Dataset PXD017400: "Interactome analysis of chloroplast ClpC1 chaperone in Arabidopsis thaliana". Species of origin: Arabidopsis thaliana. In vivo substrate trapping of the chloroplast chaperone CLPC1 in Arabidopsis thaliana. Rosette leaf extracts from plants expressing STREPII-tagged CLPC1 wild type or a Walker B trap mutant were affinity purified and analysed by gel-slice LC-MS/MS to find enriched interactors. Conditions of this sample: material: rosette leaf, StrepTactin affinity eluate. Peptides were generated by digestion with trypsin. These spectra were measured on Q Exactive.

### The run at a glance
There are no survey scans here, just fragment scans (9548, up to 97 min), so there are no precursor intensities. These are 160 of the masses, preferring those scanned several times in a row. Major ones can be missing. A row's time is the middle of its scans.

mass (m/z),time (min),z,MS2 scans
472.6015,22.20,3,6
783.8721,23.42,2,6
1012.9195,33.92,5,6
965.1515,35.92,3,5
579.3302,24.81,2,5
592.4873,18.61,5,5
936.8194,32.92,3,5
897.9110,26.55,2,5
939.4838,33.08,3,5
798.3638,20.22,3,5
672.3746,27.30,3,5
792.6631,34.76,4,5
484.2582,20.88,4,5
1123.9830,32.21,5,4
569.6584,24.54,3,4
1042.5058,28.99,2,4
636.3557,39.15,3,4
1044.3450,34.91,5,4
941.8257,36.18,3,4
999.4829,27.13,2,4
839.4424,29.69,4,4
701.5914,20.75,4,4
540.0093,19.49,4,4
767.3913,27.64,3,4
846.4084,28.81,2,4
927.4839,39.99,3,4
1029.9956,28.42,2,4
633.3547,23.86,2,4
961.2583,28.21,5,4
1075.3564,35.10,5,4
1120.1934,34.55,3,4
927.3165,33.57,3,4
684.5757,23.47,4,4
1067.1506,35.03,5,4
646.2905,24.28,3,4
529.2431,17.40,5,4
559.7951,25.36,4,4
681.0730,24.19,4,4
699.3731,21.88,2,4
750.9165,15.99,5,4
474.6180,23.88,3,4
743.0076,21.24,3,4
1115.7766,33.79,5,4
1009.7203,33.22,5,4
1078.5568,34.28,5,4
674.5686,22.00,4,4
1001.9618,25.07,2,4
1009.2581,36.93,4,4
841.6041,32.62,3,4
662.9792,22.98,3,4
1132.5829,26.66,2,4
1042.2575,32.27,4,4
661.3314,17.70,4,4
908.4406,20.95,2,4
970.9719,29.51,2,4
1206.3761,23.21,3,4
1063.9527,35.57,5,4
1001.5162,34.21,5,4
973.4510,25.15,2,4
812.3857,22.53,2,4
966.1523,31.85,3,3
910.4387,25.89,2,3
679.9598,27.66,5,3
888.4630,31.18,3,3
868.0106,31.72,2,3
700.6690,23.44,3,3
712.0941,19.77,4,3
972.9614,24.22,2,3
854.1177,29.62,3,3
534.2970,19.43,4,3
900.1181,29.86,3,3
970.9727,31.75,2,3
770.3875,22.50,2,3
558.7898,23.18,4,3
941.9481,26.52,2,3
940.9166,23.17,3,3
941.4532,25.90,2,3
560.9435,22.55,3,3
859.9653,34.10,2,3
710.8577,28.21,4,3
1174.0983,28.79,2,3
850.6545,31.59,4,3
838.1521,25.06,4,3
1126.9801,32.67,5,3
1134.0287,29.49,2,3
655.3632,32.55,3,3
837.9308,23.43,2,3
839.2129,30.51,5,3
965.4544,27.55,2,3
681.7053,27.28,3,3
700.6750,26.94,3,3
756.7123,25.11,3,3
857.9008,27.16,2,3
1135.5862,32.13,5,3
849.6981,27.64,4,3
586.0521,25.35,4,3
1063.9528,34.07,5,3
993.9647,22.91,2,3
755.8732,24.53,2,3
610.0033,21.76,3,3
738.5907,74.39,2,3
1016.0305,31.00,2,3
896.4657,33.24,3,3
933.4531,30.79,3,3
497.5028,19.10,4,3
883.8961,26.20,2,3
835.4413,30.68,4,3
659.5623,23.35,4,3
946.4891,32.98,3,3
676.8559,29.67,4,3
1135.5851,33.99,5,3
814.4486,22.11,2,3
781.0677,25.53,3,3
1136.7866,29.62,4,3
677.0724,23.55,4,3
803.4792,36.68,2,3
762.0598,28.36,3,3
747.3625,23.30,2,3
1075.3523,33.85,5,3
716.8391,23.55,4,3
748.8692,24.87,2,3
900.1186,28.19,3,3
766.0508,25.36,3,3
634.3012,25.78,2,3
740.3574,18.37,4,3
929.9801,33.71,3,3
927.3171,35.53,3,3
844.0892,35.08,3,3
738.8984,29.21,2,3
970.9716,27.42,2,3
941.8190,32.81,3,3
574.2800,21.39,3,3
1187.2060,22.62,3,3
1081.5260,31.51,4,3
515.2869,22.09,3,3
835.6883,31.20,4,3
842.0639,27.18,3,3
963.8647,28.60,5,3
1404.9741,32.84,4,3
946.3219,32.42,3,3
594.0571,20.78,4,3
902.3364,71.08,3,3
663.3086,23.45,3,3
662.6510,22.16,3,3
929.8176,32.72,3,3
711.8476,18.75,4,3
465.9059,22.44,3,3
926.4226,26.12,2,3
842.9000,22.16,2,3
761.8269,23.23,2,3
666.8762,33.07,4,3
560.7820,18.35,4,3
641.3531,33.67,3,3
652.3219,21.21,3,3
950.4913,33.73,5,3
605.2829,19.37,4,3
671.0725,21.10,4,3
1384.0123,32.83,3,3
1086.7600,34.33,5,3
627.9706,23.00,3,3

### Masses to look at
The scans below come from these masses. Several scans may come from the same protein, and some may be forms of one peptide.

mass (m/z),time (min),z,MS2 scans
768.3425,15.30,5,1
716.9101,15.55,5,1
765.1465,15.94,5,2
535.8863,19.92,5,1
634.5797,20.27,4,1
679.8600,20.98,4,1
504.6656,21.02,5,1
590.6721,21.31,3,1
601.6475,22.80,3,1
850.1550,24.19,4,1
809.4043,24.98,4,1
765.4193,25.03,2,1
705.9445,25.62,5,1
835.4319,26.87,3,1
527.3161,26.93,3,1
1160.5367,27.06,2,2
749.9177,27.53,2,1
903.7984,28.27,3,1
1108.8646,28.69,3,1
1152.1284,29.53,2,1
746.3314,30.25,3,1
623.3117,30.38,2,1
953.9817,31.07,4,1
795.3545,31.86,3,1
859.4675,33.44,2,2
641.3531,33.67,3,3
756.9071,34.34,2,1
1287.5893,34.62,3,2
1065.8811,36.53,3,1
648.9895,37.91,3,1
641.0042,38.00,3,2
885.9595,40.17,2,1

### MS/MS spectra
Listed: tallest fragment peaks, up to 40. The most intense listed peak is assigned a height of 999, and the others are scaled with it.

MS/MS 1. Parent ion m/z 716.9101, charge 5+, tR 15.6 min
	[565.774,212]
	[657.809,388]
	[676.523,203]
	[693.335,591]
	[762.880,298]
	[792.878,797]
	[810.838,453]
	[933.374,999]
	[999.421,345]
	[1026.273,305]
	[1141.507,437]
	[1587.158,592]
Rank 1: EKLPGHHDQSGQAQAMGGMGSGYDAGGYGGEHHEK, 60%
From: Dehydrin Rab18 (RAB18, P30185), if the peptide is right
Fragment ions:
- b12^2, 657.81
- b13^2, 693.34
- b15^2, 792.88
- y16^2, 810.84
- y19^2, 933.37
- y11, 1141.51

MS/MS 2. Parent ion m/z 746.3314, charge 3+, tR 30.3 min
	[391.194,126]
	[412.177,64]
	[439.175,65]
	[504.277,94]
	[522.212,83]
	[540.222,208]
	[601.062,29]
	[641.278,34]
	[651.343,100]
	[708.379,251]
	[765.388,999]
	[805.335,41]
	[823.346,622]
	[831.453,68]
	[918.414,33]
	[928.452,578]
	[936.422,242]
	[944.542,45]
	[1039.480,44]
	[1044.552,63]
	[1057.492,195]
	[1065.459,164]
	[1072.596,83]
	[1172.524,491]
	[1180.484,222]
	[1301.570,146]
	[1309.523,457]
Rank 1: HWDTPADLEDEYGGFLSER, 99%
From: Beta-glucosidase 19 (BGLU19, Q9LIF9)
Fragment ions:
- y3, 391.19
- b7^2, 412.18
- b3, 439.18
- y4, 504.28
- b4-18, 522.21
- b4, 540.22
- internal PADLED, 641.28
- y5, 651.34
- y6, 708.38
- y7, 765.39
- b7-18, 805.34
- b7, 823.35
- b8-18, 918.41
- y8, 928.45
- b8, 936.42
- y9-18, 1039.48
- y9, 1057.49
- b9, 1065.46
- y10, 1172.52
- b10, 1180.48
- y11, 1301.57
- b11, 1309.52

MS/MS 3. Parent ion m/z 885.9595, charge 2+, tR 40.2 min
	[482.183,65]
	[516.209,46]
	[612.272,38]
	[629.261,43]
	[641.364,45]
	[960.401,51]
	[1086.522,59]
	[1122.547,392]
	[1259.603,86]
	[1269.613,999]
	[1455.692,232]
Rank 1: IPVPFSPPDGDFWLLA, 75%
From: At4g22010 (SKS4, O65449), if the peptide is right
Fragment ions:
- internal PPDGDF, 629.26
- b6, 641.36
- b11, 1122.55
- b12, 1269.61
- b13, 1455.69

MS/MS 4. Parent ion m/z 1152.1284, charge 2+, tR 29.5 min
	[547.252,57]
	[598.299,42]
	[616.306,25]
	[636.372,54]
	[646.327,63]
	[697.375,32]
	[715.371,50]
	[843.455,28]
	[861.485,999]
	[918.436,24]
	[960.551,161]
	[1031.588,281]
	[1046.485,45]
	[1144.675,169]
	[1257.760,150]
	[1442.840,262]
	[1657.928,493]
Rank 1: VFDGQVSQGQLIAVPQGFSVVK, 90%
From: 12S seed storage protein CRA1 (CRA1, P15455)
Fragment ions:
- b5, 547.25
- internal PQGFSV, 616.31
- y6, 636.37
- b6, 646.33
- y8, 861.49
- b9, 918.44
- y9, 960.55
- y10, 1031.59
- b10, 1046.49
- y11, 1144.68
- y12, 1257.76
- y14, 1442.84
- y16, 1657.93

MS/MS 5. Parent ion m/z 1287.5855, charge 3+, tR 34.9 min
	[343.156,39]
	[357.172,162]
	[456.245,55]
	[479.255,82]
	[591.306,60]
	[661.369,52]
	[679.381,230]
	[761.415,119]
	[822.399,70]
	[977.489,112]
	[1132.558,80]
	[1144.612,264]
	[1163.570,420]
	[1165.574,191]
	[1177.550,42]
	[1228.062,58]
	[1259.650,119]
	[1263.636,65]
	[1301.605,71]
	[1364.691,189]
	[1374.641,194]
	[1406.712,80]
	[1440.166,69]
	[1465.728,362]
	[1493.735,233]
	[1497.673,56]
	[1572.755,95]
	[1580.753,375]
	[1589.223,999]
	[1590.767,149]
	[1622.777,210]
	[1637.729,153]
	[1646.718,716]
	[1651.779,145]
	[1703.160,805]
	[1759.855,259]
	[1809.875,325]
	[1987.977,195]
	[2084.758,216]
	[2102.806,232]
Rank 1: LNEVLDGQDEFFTSYDEVHESFDAMGLQENLLR, 90%
From: Eukaryotic initiation factor 4A-2 (TIF4A-2, P41377)
Fragment ions:
- b3, 357.17
- b4, 456.25
- y10, 1144.61
- y11, 1259.65
- y23^2, 1374.64
- y12, 1406.71
- y13, 1493.74
- y27^2, 1589.22
- y14, 1622.78
- y28-18^2, 1637.73
- y28^2, 1646.72
- y15, 1759.86
- y17, 1987.98

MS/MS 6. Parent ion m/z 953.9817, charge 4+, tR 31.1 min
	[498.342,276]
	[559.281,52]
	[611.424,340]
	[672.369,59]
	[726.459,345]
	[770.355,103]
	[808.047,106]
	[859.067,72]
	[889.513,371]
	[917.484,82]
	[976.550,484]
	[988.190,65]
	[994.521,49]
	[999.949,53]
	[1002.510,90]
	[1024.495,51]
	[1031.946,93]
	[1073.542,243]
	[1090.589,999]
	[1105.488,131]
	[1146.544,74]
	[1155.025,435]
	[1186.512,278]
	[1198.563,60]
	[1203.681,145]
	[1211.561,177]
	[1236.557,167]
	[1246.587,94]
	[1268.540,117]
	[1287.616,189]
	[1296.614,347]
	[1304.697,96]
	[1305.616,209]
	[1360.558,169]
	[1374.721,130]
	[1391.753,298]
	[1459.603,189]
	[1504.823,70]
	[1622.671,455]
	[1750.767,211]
Rank 1: C[Carbamidomethyl]TDNLDDPSRADVYKPQLGYISTLNSYDLPILR, 90%
From: 12S seed storage protein CRA1 (CRA1, P15455)
Fragment ions:
- y4, 498.34
- y5, 611.42
- internal PQLGYI, 672.37
- y6, 726.46
- b20^3, 770.36
- b21^3, 808.05
- y7, 889.51
- y8, 976.55
- y9-17, 1073.54
- y9, 1090.59
- b20^2, 1155.03
- y10, 1203.68
- b21^2, 1211.56
- b22-17^2, 1246.59
- b23-18^2, 1296.61
- y11, 1304.70
- b23^2, 1305.62
- b12, 1360.56
- y12-17, 1374.72
- y12, 1391.75
- b13, 1459.60
- y13, 1504.82
- b14, 1622.67
- b15, 1750.77

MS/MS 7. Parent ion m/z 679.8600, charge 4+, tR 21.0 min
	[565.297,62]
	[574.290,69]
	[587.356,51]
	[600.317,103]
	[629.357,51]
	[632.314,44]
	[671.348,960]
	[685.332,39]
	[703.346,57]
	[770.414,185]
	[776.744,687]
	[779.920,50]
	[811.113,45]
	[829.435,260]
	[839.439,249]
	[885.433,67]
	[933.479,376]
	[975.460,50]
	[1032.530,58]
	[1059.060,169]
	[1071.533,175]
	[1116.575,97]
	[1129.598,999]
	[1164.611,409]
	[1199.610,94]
Rank 1: SISTPNSETDKISVKPVYVPTSPNR, 90%
From: Tocopherol cyclase, chloroplastic (VTE1, Q94FY7)
Fragment ions:
- y10^2, 565.30
- y5, 574.29
- y11^2, 629.36
- y6, 671.35
- y7, 770.41
- y21^3, 776.74
- y23^3, 839.44
- y8, 933.48
- y9, 1032.53
- y19^2, 1059.06
- y10, 1129.60
- y21^2, 1164.61

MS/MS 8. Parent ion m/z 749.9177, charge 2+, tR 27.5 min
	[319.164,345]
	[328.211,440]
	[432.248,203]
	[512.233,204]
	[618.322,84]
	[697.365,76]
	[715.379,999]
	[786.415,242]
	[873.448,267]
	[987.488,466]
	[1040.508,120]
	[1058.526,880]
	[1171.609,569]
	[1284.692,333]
Rank 1: TIILANSAPWIN[Deamidated]GK, 95%
From: At4g22010 (SKS4, O65449)
Fragment ions:
- y3, 319.16
- y4, 432.25
- y5, 618.32
- y6, 715.38
- y7, 786.42
- y8, 873.45
- y9, 987.49
- y10-18, 1040.51
- y10, 1058.53
- y11, 1171.61
- y12, 1284.69

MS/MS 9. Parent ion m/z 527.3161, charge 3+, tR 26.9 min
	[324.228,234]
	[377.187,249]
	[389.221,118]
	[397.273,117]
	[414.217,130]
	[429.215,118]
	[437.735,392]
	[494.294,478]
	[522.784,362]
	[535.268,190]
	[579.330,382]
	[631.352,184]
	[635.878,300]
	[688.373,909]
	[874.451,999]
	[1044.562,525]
Rank 1: VPLILGIWGGK[Carbamidomethyl]GQGK, 65%
From: Ribulose bisphosphate carboxylase/oxygenase activase, chloroplastic (RCA, P10896), if the peptide is right
Fragment ions:
- internal PLI, 324.23
- y4, 389.22
- internal GIWG, 414.22
- y8-17^2, 429.22
- y8^2, 437.74
- y14^3, 494.29
- y10^2, 522.78
- y11^2, 579.33
- y6, 631.35
- y12^2, 635.88
- y7, 688.37
- y8, 874.45
- y10, 1044.56

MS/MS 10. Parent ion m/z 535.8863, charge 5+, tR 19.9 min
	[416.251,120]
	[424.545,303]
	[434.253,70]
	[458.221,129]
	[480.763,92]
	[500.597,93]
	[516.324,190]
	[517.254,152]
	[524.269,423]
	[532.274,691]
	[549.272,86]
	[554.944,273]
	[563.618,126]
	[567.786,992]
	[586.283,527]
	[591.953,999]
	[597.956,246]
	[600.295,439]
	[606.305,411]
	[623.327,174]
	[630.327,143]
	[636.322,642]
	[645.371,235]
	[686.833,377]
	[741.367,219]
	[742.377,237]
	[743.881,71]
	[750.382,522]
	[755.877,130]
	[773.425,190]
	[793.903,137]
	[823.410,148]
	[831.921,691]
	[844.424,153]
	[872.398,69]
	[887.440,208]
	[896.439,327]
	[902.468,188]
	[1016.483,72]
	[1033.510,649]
Rank 1: RVKFNTLETTLTHSSGPASYGRPR, 90%
From: 12S seed storage protein CRA1 (CRA1, P15455)
Fragment ions:
- y12^3, 424.55
- y13^3, 458.22
- y9^2, 480.76
- y10^2, 524.27
- precursor-18^5, 532.27
- y11^2, 567.79
- y17^3, 606.31
- y12^2, 636.32
- b5, 645.37
- y13^2, 686.83
- y15^2, 793.90
- y16^2, 844.42

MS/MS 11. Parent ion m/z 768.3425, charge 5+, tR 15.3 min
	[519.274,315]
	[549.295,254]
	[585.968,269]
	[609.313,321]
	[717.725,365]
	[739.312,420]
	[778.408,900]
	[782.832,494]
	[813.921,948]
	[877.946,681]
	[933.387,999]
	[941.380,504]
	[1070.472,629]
Rank 1: IKEKLPGHHDQSGQAQAMGGM[Oxidation]GSGYDAGGYGGEHHEK, 35%; alternatively IKEKLPGHHDQSGQAQAM[Oxidation]GGMGSGYDAGGYGGEHHEK, 25%
From: Dehydrin Rab18 (RAB18, P30185), if the peptide is right
Fragment ions under the best match:
- b14^3, 519.27
- b17^3, 609.31
- b14^2, 778.41
- b15^2, 813.92
- b16^2, 877.95
- y28^3, 933.39
- y19^2, 941.38
- y10, 1070.47

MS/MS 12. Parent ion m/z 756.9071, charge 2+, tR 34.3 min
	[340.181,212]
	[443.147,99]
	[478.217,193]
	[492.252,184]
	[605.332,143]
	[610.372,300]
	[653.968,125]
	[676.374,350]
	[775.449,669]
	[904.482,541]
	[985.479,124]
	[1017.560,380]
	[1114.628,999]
Rank 1: [Gln->pyro-Glu]-QSLSPLEVALYGPR, 99%
From: Tocopherol cyclase, chloroplastic (VTE1, Q94FY7)
Fragment ions:
- internal PLE, 340.18
- b5-18, 478.22
- y4, 492.25
- y5, 605.33
- y6, 676.37
- y7, 775.45
- y8, 904.48
- y9, 1017.56
- y10, 1114.63

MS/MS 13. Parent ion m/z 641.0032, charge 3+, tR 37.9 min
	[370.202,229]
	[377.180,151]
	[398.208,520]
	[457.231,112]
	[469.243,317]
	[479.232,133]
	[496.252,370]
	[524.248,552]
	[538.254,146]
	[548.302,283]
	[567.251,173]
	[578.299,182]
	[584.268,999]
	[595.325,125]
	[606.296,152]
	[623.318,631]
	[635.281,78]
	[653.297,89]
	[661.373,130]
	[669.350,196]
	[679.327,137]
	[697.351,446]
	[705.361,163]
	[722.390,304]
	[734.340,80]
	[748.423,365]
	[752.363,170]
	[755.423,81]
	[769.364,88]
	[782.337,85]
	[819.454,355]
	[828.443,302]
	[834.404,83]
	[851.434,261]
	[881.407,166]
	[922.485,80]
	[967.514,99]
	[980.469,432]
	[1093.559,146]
Rank 1: FYNVVVEELPSNVADLL, 90%
From: Eukaryotic initiation factor 4A-2 (TIF4A-2, P41377) (or a close relative)
Fragment ions:
- internal YNV, 377.18
- internal VVEE, 457.23
- internal PSNVA, 469.24
- a4, 496.25
- b4, 524.25
- internal PSNVAD, 584.27
- a5, 595.33
- b5-17, 606.30
- b5, 623.32
- b6-17, 705.36
- b6, 722.39
- y8, 828.44
- b7-17, 834.40
- b7, 851.43
- b8, 980.47
- b9, 1093.56

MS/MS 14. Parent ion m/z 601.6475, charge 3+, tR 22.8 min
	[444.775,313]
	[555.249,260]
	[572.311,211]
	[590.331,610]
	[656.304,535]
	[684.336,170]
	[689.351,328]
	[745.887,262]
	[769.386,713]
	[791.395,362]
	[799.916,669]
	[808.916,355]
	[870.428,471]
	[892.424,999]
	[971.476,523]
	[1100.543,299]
Rank 1: VKFNTLETTLTHSSGPA, 99%
From: 12S seed storage protein CRA1 (CRA1, P15455)
Fragment ions:
- y6, 555.25
- b5-18, 572.31
- b5, 590.33
- y7, 656.30
- y8, 769.39
- b15-18^2, 799.92
- b15^2, 808.92
- y9, 870.43
- y10, 971.48
- y11, 1100.54

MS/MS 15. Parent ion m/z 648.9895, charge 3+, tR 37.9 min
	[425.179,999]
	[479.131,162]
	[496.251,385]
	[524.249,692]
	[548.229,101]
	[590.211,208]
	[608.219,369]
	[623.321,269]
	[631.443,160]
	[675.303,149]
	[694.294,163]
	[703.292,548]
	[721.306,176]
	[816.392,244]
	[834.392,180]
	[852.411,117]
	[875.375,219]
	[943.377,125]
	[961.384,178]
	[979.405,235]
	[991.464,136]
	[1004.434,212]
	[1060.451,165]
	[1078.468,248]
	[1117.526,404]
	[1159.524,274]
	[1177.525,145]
Rank 1: FYNVVVEELPSNVADLL + an aluminium ion in place of three protons (+23.958 Da) (site open), 40%
From: Eukaryotic initiation factor 4A-2 (TIF4A-2, P41377) (or a close relative), if the peptide is right
Fragment ions:
- b3, 425.18
- b4, 524.25
- b5, 623.32
- b7, 875.38
- b8, 1004.43
- b9, 1117.53

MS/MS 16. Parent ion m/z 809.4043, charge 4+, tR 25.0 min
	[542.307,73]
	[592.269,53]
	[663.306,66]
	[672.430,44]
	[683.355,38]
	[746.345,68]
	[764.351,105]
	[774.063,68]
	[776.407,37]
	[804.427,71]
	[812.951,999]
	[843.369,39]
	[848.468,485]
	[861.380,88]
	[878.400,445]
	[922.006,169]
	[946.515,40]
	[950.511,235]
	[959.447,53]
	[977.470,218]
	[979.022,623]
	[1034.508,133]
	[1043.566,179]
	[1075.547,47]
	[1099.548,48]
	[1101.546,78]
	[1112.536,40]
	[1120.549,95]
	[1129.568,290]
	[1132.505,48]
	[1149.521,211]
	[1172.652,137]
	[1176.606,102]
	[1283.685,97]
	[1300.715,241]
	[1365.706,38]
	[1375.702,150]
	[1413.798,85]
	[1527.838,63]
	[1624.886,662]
Rank 1: KYGQDATNVGDEGGFAPNIQENKEGLELLK, 99%
From: Bifunctional enolase 2/transcriptional activator (ENO2, P25696)
Fragment ions:
- y14^3, 542.31
- b5, 592.27
- b6, 663.31
- y6, 672.43
- b7-18, 746.35
- b7, 764.35
- y14-17^2, 804.43
- y14^2, 812.95
- y15^2, 848.47
- b8-17, 861.38
- b8, 878.40
- y16^2, 922.01
- y17^2, 950.51
- b9-18, 959.45
- b9, 977.47
- y18^2, 979.02
- y21-18^2, 1120.55
- y21^2, 1129.57
- b11-17, 1132.51
- b11, 1149.52
- y10, 1172.65
- y11-17, 1283.69
- y11, 1300.72
- y12, 1413.80
- y13, 1527.84
- y14, 1624.89

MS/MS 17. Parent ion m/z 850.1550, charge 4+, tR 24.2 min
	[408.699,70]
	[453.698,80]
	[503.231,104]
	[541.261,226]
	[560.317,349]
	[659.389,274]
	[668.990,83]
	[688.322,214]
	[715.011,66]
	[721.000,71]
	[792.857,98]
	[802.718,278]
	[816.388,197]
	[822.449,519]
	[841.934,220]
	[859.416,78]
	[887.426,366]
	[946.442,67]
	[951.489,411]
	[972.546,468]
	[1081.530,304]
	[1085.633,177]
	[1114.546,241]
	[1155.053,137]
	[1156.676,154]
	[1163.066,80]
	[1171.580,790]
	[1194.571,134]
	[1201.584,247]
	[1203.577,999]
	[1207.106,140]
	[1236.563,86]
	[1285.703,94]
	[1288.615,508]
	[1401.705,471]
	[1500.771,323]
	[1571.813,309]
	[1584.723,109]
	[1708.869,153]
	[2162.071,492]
Rank 1: unassigned

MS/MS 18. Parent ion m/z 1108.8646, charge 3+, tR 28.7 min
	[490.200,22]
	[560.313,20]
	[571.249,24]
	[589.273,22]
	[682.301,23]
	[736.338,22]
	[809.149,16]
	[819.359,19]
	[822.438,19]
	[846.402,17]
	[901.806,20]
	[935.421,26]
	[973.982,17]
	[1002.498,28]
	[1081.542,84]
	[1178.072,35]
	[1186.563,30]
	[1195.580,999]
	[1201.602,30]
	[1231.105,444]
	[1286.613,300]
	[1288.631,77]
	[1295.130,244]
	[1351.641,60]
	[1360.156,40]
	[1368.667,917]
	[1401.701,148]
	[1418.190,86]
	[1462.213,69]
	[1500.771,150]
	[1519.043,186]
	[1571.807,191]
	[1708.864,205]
Rank 1: GMVDSVFQAPMGTGTHHAVLSSYEYVSQGLR, 99%
From: Ribulose bisphosphate carboxylase/oxygenase activase, chloroplastic (RCA, P10896)
Fragment ions:
- b5, 490.20
- y5, 560.31
- b6-18, 571.25
- b6, 589.27
- b7, 736.34
- y7, 822.44
- b9, 935.42
- y17^2, 973.98
- y18^2, 1002.50
- y20^2, 1081.54
- y22-18^2, 1186.56
- y22^2, 1195.58
- y10, 1201.60
- y23^2, 1231.11
- y24-17^2, 1286.61
- y11, 1288.63
- y24^2, 1295.13
- y25-17^2, 1360.16
- y25^2, 1368.67
- y12, 1401.70
- y26^2, 1418.19
- y13, 1500.77
- y14, 1571.81
- y15, 1708.86

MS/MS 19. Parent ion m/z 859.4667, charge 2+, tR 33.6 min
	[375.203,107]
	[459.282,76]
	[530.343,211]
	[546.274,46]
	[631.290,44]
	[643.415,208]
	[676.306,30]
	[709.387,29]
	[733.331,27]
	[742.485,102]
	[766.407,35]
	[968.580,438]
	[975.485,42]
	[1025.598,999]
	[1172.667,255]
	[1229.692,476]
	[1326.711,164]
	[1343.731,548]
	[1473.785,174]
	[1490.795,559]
Rank 1: NIFNGFGPEVIAQALK, 99%
From: 12S seed storage protein CRA1 (CRA1, P15455)
Fragment ions:
- b3, 375.20
- y6, 643.42
- b6-17, 676.31
- b7-17, 733.33
- y7, 742.49
- y9, 968.58
- y10, 1025.60
- y11, 1172.67
- y12, 1229.69
- y13-17, 1326.71
- y13, 1343.73
- y14-17, 1473.79
- y14, 1490.80

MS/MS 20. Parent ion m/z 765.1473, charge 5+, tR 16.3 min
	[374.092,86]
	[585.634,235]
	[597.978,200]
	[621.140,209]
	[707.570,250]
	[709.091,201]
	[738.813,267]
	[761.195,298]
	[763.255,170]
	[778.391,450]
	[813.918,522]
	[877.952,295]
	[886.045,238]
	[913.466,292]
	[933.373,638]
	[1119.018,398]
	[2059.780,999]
Rank 1: IKEKLPGHHDQSGQAQAMGGMGSGYDAGGYGGEHHEK, 60%
From: Dehydrin Rab18 (RAB18, P30185), if the peptide is right
Fragment ions:
- b16^3, 585.63
- y14^2, 738.81
- b14^2, 778.39
- b15^2, 813.92
- b16^2, 877.95
- b17^2, 913.47
- y19^2, 933.37

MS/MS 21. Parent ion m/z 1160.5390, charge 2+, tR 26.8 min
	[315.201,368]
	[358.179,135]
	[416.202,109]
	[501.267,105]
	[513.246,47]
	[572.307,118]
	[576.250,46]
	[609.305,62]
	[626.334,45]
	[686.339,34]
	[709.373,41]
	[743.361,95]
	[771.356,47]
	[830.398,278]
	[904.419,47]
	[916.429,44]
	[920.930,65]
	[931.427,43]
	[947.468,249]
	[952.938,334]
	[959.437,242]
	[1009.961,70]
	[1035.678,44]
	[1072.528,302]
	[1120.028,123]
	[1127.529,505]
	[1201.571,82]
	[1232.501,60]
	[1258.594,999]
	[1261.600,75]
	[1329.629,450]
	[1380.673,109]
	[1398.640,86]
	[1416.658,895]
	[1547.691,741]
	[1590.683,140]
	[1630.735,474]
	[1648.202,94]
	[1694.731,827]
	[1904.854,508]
Rank 1: MGINPIM[Oxidation]MSAGELESGNAGEPAK, 90%; alternatively MGINPIMM[Oxidation]SAGELESGNAGEPAK, 5%
From: Ribulose bisphosphate carboxylase/oxygenase activase, chloroplastic (RCA, P10896)
Fragment ions under the best match:
- y3, 315.20
- internal PIM[Oxidation], 358.18
- b4, 416.20
- y5, 501.27
- b5, 513.25
- y6, 572.31
- internal PIM[Oxidation]MS, 576.25
- b6-17, 609.31
- b6, 626.33
- y7, 686.34
- b7-64, 709.37
- y8, 743.36
- y9, 830.40
- b8, 904.42
- y19^2, 952.94
- y10, 959.44
- y20^2, 1009.96
- y11, 1072.53
- y12, 1201.57
- y13, 1258.59
- y14, 1329.63
- y15-18, 1398.64
- y15, 1416.66
- y16, 1547.69
- y17-64, 1630.74
- y17, 1694.73
- y19, 1904.85

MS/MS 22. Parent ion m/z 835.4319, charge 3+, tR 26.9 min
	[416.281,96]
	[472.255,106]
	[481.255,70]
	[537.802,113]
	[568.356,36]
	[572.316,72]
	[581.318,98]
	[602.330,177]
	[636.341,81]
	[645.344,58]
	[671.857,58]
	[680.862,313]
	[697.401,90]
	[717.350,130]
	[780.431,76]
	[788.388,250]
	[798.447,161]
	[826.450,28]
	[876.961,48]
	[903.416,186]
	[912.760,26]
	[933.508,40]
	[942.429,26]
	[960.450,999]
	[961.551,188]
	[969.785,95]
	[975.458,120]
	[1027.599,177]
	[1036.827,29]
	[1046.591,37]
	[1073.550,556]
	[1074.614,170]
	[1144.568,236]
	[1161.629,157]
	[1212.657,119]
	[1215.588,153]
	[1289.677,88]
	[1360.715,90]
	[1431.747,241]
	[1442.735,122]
Rank 1: RVQLAETYLSQAALGDAN[Deamidated]ADAIGR, 98%
From: Ribulose bisphosphate carboxylase/oxygenase activase, chloroplastic (RCA, P10896)
Fragment ions:
- b8-18^2, 472.26
- b8^2, 481.26
- b9^2, 537.80
- b5, 568.36
- b10-18^2, 572.32
- b10^2, 581.32
- y6, 602.33
- b11-18^2, 636.34
- b11^2, 645.34
- b12-18^2, 671.86
- b12^2, 680.86
- b6, 697.40
- y7, 717.35
- b7-18, 780.43
- y8, 788.39
- b7, 798.45
- y9, 903.42
- y10-18, 942.43
- y10, 960.45
- b9, 1074.61
- y12, 1144.57
- b10, 1161.63
- y13, 1215.59
- b11, 1289.68
- b12, 1360.72
- b13, 1431.75

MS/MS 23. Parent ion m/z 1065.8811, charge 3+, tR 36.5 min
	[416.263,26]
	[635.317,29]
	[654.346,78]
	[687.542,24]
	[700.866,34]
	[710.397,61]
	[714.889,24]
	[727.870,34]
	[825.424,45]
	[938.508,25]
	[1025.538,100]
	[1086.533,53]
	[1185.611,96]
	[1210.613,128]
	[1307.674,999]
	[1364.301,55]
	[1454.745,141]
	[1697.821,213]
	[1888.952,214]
Rank 1: [Formyl]-TDKIKDEDIVTLVDQFPGQSIDFFGALR, 35%
From: Ribulose bisphosphate carboxylase/oxygenase activase, chloroplastic (RCA, P10896), if the peptide is right
Fragment ions:
- y4, 416.26
- b11-17^2, 635.32
- y12^2, 654.35
- y6, 710.40
- y13^2, 727.87
- y7, 825.42
- y8, 938.51
- y9, 1025.54
- b9, 1086.53
- b10, 1185.61
- y11, 1210.61
- y12, 1307.67
- y13, 1454.75
- y15, 1697.82
- b16, 1888.95

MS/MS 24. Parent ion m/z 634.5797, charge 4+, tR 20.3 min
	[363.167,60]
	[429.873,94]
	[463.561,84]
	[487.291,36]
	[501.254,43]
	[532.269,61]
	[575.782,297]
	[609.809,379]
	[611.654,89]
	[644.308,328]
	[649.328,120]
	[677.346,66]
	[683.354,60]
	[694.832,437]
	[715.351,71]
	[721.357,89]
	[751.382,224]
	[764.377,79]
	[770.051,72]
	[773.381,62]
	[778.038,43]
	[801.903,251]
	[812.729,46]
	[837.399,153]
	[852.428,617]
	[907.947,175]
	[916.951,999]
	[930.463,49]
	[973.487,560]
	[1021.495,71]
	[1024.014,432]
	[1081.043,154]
Rank 1: VKFNTLETTLTHSSGP[Oxidation]ASYGRPR, 60%; alternatively VKFNTLETTLTHSSGPASYGRP[Oxidation]R, 10%
From: 12S seed storage protein CRA1 (CRA1, P15455), if the peptide is right
Fragment ions under the best match:
- internal FNT, 363.17
- y12^3, 429.87
- y13^3, 463.56
- y14^3, 501.25
- y10^2, 532.27
- y11^2, 575.78
- y22^4, 609.81
- y12^2, 644.31
- y18^3, 649.33
- y13^2, 694.83
- y14^2, 751.38
- y21^3, 770.05
- y15^2, 801.90
- y16^2, 852.43
- y17-18^2, 907.95
- y17^2, 916.95
- y18^2, 973.49
- y19^2, 1024.01
- y20^2, 1081.04

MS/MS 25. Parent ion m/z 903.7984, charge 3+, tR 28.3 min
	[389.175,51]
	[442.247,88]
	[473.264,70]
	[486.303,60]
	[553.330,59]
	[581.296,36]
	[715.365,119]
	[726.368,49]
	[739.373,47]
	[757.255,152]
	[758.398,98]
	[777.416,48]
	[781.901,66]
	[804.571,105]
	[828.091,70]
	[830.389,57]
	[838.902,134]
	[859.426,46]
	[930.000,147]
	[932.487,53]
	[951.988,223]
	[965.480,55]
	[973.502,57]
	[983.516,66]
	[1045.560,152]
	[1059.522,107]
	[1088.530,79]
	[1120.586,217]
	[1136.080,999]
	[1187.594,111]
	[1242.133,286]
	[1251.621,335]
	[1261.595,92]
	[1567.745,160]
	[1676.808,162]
Rank 1: NLPNPDGVLIN[Deamidated]GRGWGGNTFTVQPGK, 35%; alternatively NLPNPDGVLINGRGWGGN[Deamidated]TFTVQPGK, 10%; alternatively NLPNPDGVLINGRGWGGNTFTVQ[Deamidated]PGK, 10%
From: At4g22010 (SKS4, O65449), if the peptide is right
Fragment ions under the best match:
- y24^3, 828.09
- y16-17^2, 830.39
- y16^2, 838.90
- y18^2, 951.99
- y9-18, 973.50
- y11-17, 1088.53
- y22^2, 1136.08
- b12-18, 1187.59
- y16, 1676.81

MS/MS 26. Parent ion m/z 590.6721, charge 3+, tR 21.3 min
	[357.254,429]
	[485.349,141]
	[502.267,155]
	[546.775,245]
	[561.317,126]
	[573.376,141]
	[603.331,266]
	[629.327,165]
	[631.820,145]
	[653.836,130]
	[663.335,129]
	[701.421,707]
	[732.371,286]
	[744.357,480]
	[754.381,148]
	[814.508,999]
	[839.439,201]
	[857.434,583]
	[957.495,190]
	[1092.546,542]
Rank 1: DKGQTVDLVLESKPLK, 90%
From: Histidine--tRNA ligase, chloroplastic/mitochondrial (At3g46100, O82413)
Fragment ions:
- y3, 357.25
- y4, 485.35
- b6, 629.33
- y6, 701.42
- b7, 744.36
- y7, 814.51
- b8-18, 839.44
- b8, 857.43

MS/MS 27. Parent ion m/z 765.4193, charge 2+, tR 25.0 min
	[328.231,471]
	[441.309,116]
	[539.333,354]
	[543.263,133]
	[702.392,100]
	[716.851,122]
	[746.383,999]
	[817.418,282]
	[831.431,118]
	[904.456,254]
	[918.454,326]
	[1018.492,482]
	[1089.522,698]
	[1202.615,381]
Rank 1: TIILANSAPW[Dioxidation]INGK, 35%
From: At4g22010 (SKS4, O65449), if the peptide is right
Fragment ions:
- b4, 441.31
- y6, 746.38
- y7, 817.42
- y8, 904.46
- y9, 1018.49
- y10, 1089.52
- y11, 1202.62

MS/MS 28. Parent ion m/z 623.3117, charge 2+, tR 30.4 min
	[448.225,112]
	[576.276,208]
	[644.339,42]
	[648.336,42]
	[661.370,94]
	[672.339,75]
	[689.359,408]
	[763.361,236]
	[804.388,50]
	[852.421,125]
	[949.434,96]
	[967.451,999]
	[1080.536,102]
Rank 1: GFKDQIYDIF, 99%
From: Eukaryotic initiation factor 4A-2 (TIF4A-2, P41377) (or a close relative)
Fragment ions:
- b5, 576.28
- a6, 661.37
- b6-17, 672.34
- b6, 689.36
- b7, 852.42
- b8-18, 949.43
- b8, 967.45
- b9, 1080.54

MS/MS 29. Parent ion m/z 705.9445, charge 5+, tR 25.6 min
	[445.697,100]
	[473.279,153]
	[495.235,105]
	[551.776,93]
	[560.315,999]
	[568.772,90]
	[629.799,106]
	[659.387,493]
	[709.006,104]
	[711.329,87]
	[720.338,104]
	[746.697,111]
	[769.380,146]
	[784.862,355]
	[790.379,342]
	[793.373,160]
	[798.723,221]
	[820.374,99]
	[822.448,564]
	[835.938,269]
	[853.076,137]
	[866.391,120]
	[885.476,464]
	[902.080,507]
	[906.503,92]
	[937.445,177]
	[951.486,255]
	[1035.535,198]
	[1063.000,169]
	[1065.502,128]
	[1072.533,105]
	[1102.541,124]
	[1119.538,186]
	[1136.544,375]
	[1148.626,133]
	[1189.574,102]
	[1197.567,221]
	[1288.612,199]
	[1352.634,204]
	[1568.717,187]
Compared with scan 18, this peptide measures about 201.11 Da heavier. The peaks in common include scan 18's y5, y7 and y11. Shifted by that mass: that scan's b6 to 790.38 (b8 here), b7 to 937.45 (b9 here), b9 to 1136.54 (b11 here).
Rank 1: GKGM[Oxidation]VDSVFQAPMGTGTHHAVLSSYEYVSQGLR, 90%
From: Ribulose bisphosphate carboxylase/oxygenase activase, chloroplastic (RCA, P10896)
Fragment ions:
- y4, 473.28
- y5, 560.32
- b11^2, 568.77
- y6, 659.39
- b21^3, 709.01
- b14^2, 711.33
- b22^3, 746.70
- b8, 790.38
- y7, 822.45
- b26^3, 902.08
- b9, 937.45
- y8, 951.49
- b21^2, 1063.00
- b10, 1065.50
- y20-18^2, 1072.53
- b22^2, 1119.54
- b11, 1136.54
- b24-18^2, 1197.57
- y11, 1288.61
- b26^2, 1352.63

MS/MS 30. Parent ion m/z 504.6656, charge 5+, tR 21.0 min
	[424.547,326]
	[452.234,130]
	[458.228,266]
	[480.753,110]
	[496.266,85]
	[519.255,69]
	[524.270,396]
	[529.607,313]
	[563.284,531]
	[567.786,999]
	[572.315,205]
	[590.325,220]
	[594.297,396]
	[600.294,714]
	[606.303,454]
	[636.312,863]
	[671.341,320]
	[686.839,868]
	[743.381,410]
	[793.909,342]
Relative to scan 10, the neutral mass is about 156.10 Da lighter. The peaks in common include scan 10's y10^2, y11^2, y12^2, y12^3, y13^2, y13^3, y15^2 and y17^3.
Rank 1: VKFNTLETTLTHSSGPASYGRPR, 90%
From: 12S seed storage protein CRA1 (CRA1, P15455)
Fragment ions:
- y12^3, 424.55
- y13^3, 458.23
- y9^2, 480.75
- y10^2, 524.27
- y15^3, 529.61
- y16^3, 563.28
- y11^2, 567.79
- b5-18, 572.32
- b5, 590.33
- y17^3, 606.30
- y12^2, 636.31
- y13^2, 686.84
- y14^2, 743.38
- y15^2, 793.91

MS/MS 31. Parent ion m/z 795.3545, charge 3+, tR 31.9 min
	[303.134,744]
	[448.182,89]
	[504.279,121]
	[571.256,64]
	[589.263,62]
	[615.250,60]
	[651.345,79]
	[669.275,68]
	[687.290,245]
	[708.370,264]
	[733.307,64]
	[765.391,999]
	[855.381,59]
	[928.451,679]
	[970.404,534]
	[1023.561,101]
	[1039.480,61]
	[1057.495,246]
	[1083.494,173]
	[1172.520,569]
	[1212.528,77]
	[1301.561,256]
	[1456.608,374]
Compared with scan 2, the neutral mass is about 147.07 Da heavier. Shared peaks include that scan's y4, y5, y6, y7, y8, y9, y10 and y11. Moved by the same mass: scan 2's b4 to 687.29 (b5 here), b7 to 970.40 (b8 here), b8 to 1083.49 (b9 here), b9 to 1212.53 (b10 here), b11 to 1456.61 (b12 here).
Rank 1: FHWDTPADLEDEYGGFLSER, 99%
From: Beta-glucosidase 19 (BGLU19, Q9LIF9)
Fragment ions:
- y4, 504.28
- y5, 651.35
- b5-18, 669.28
- b5, 687.29
- y6, 708.37
- y7, 765.39
- b7, 855.38
- y8, 928.45
- b8, 970.40
- y9-18, 1039.48
- y9, 1057.50
- b9, 1083.49
- y10, 1172.52
- b10, 1212.53
- y11, 1301.56
- b12, 1456.61

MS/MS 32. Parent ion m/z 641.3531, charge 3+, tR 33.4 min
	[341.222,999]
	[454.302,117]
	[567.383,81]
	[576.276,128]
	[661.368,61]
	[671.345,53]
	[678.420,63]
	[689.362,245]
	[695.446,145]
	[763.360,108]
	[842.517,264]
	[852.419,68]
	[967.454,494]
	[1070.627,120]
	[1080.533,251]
Against scan 28, this peptide measures about 676.43 Da heavier. Shared peaks include scan 28's b5, b6, b7, b8 and b9.
Rank 1: GFKDQIYDIFQLLPPK, 99%
From: Eukaryotic initiation factor 4A-2 (TIF4A-2, P41377) (or a close relative)
Fragment ions:
- y3, 341.22
- y4, 454.30
- y5, 567.38
- b5, 576.28
- a6, 661.37
- b6-18, 671.35
- y6-17, 678.42
- b6, 689.36
- y6, 695.45
- y7, 842.52
- b7, 852.42
- b8, 967.45
- y9, 1070.63
- b9, 1080.53

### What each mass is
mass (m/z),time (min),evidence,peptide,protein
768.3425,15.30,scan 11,IKEKLPGHHDQSGQAQAMGGM[Oxidation]GSGYDAGGYGGEHHEK (only a guess),"RAB18, if the peptide is right"
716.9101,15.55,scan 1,EKLPGHHDQSGQAQAMGGMGSGYDAGGYGGEHHEK (uncertain),"RAB18, if the peptide is right"
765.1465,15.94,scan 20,IKEKLPGHHDQSGQAQAMGGMGSGYDAGGYGGEHHEK (uncertain),"RAB18, if the peptide is right"
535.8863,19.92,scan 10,RVKFNTLETTLTHSSGPASYGRPR,CRA1
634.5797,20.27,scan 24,VKFNTLETTLTHSSGP[Oxidation]ASYGRPR (uncertain),"CRA1, if the peptide is right"
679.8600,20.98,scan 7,SISTPNSETDKISVKPVYVPTSPNR,VTE1
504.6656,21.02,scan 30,VKFNTLETTLTHSSGPASYGRPR,CRA1
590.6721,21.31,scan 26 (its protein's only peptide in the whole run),DKGQTVDLVLESKPLK,At3g46100 (rests on one peptide)
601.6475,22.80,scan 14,VKFNTLETTLTHSSGPA,CRA1
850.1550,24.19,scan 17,unassigned,-
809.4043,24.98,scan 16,KYGQDATNVGDEGGFAPNIQENKEGLELLK,ENO2
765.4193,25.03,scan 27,TIILANSAPW[Dioxidation]INGK (only a guess),"SKS4, if the peptide is right"
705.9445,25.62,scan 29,GKGM[Oxidation]VDSVFQAPMGTGTHHAVLSSYEYVSQGLR,RCA
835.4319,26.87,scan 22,RVQLAETYLSQAALGDAN[Deamidated]ADAIGR,RCA
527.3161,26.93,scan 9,VPLILGIWGGK[Carbamidomethyl]GQGK (uncertain),"RCA, if the peptide is right"
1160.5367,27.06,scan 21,MGINPIM[Oxidation]MSAGELESGNAGEPAK (site uncertain),RCA
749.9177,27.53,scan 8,TIILANSAPWIN[Deamidated]GK,SKS4
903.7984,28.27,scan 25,NLPNPDGVLIN[Deamidated]GRGWGGNTFTVQPGK (only a guess),"SKS4, if the peptide is right"
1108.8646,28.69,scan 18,GMVDSVFQAPMGTGTHHAVLSSYEYVSQGLR,RCA
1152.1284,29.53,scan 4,VFDGQVSQGQLIAVPQGFSVVK,CRA1
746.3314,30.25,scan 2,HWDTPADLEDEYGGFLSER,BGLU19
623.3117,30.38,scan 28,GFKDQIYDIF,TIF4A-2 (or a close relative)
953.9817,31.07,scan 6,C[Carbamidomethyl]TDNLDDPSRADVYKPQLGYISTLNSYDLPILR,CRA1
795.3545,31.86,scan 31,FHWDTPADLEDEYGGFLSER,BGLU19
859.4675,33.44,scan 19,NIFNGFGPEVIAQALK,CRA1
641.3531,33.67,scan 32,GFKDQIYDIFQLLPPK,TIF4A-2 (or a close relative)
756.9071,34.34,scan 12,[Gln->pyro-Glu]-QSLSPLEVALYGPR,VTE1
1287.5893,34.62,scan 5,LNEVLDGQDEFFTSYDEVHESFDAMGLQENLLR,TIF4A-2
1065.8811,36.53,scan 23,[Formyl]-TDKIKDEDIVTLVDQFPGQSIDFFGALR (only a guess),"RCA, if the peptide is right"
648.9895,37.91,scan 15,FYNVVVEELPSNVADLL + an aluminium ion in place of three protons (+23.958 Da) (site open) (only a guess),"TIF4A-2 (or a close relative), if the peptide is right"
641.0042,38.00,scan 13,FYNVVVEELPSNVADLL,TIF4A-2 (or a close relative)
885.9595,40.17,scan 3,IPVPFSPPDGDFWLLA (uncertain),"SKS4, if the peptide is right"

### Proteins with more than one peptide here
- Scans 2 and 31: 2 peptides of Beta-glucosidase 19 (BGLU19, Q9LIF9). These scans cover residues 154-173 of its 527 residues.
- Scans 4, 6, 10, 14, 19 and 30: 6 peptides of 12S seed storage protein CRA1 (CRA1, P15455). These scans cover residues 214-229, 293-325, 373-394 and 445-468 of its 472 residues. Scan 24 may belong here too.
- Scans 5, 13, 28 and 32: 4 peptides of Eukaryotic initiation factor 4A-2 (TIF4A-2, P41377). These scans cover residues 20-52, 197-212 and 396-412 of its 412 residues. 3 of the peptides could also come from a close relative. Scan 15 may belong here too.
- Scans 7 and 12: 2 peptides of Tocopherol cyclase, chloroplastic (VTE1, Q94FY7). These scans cover residues 49-73 and 121-134 of its 488 residues.
- Scans 18, 21, 22 and 29: 4 peptides of Ribulose bisphosphate carboxylase/oxygenase activase, chloroplastic (RCA, P10896). These scans cover residues 88-120, 182-204 and 409-432 of its 474 residues. Scans 9 and 23 may belong here too.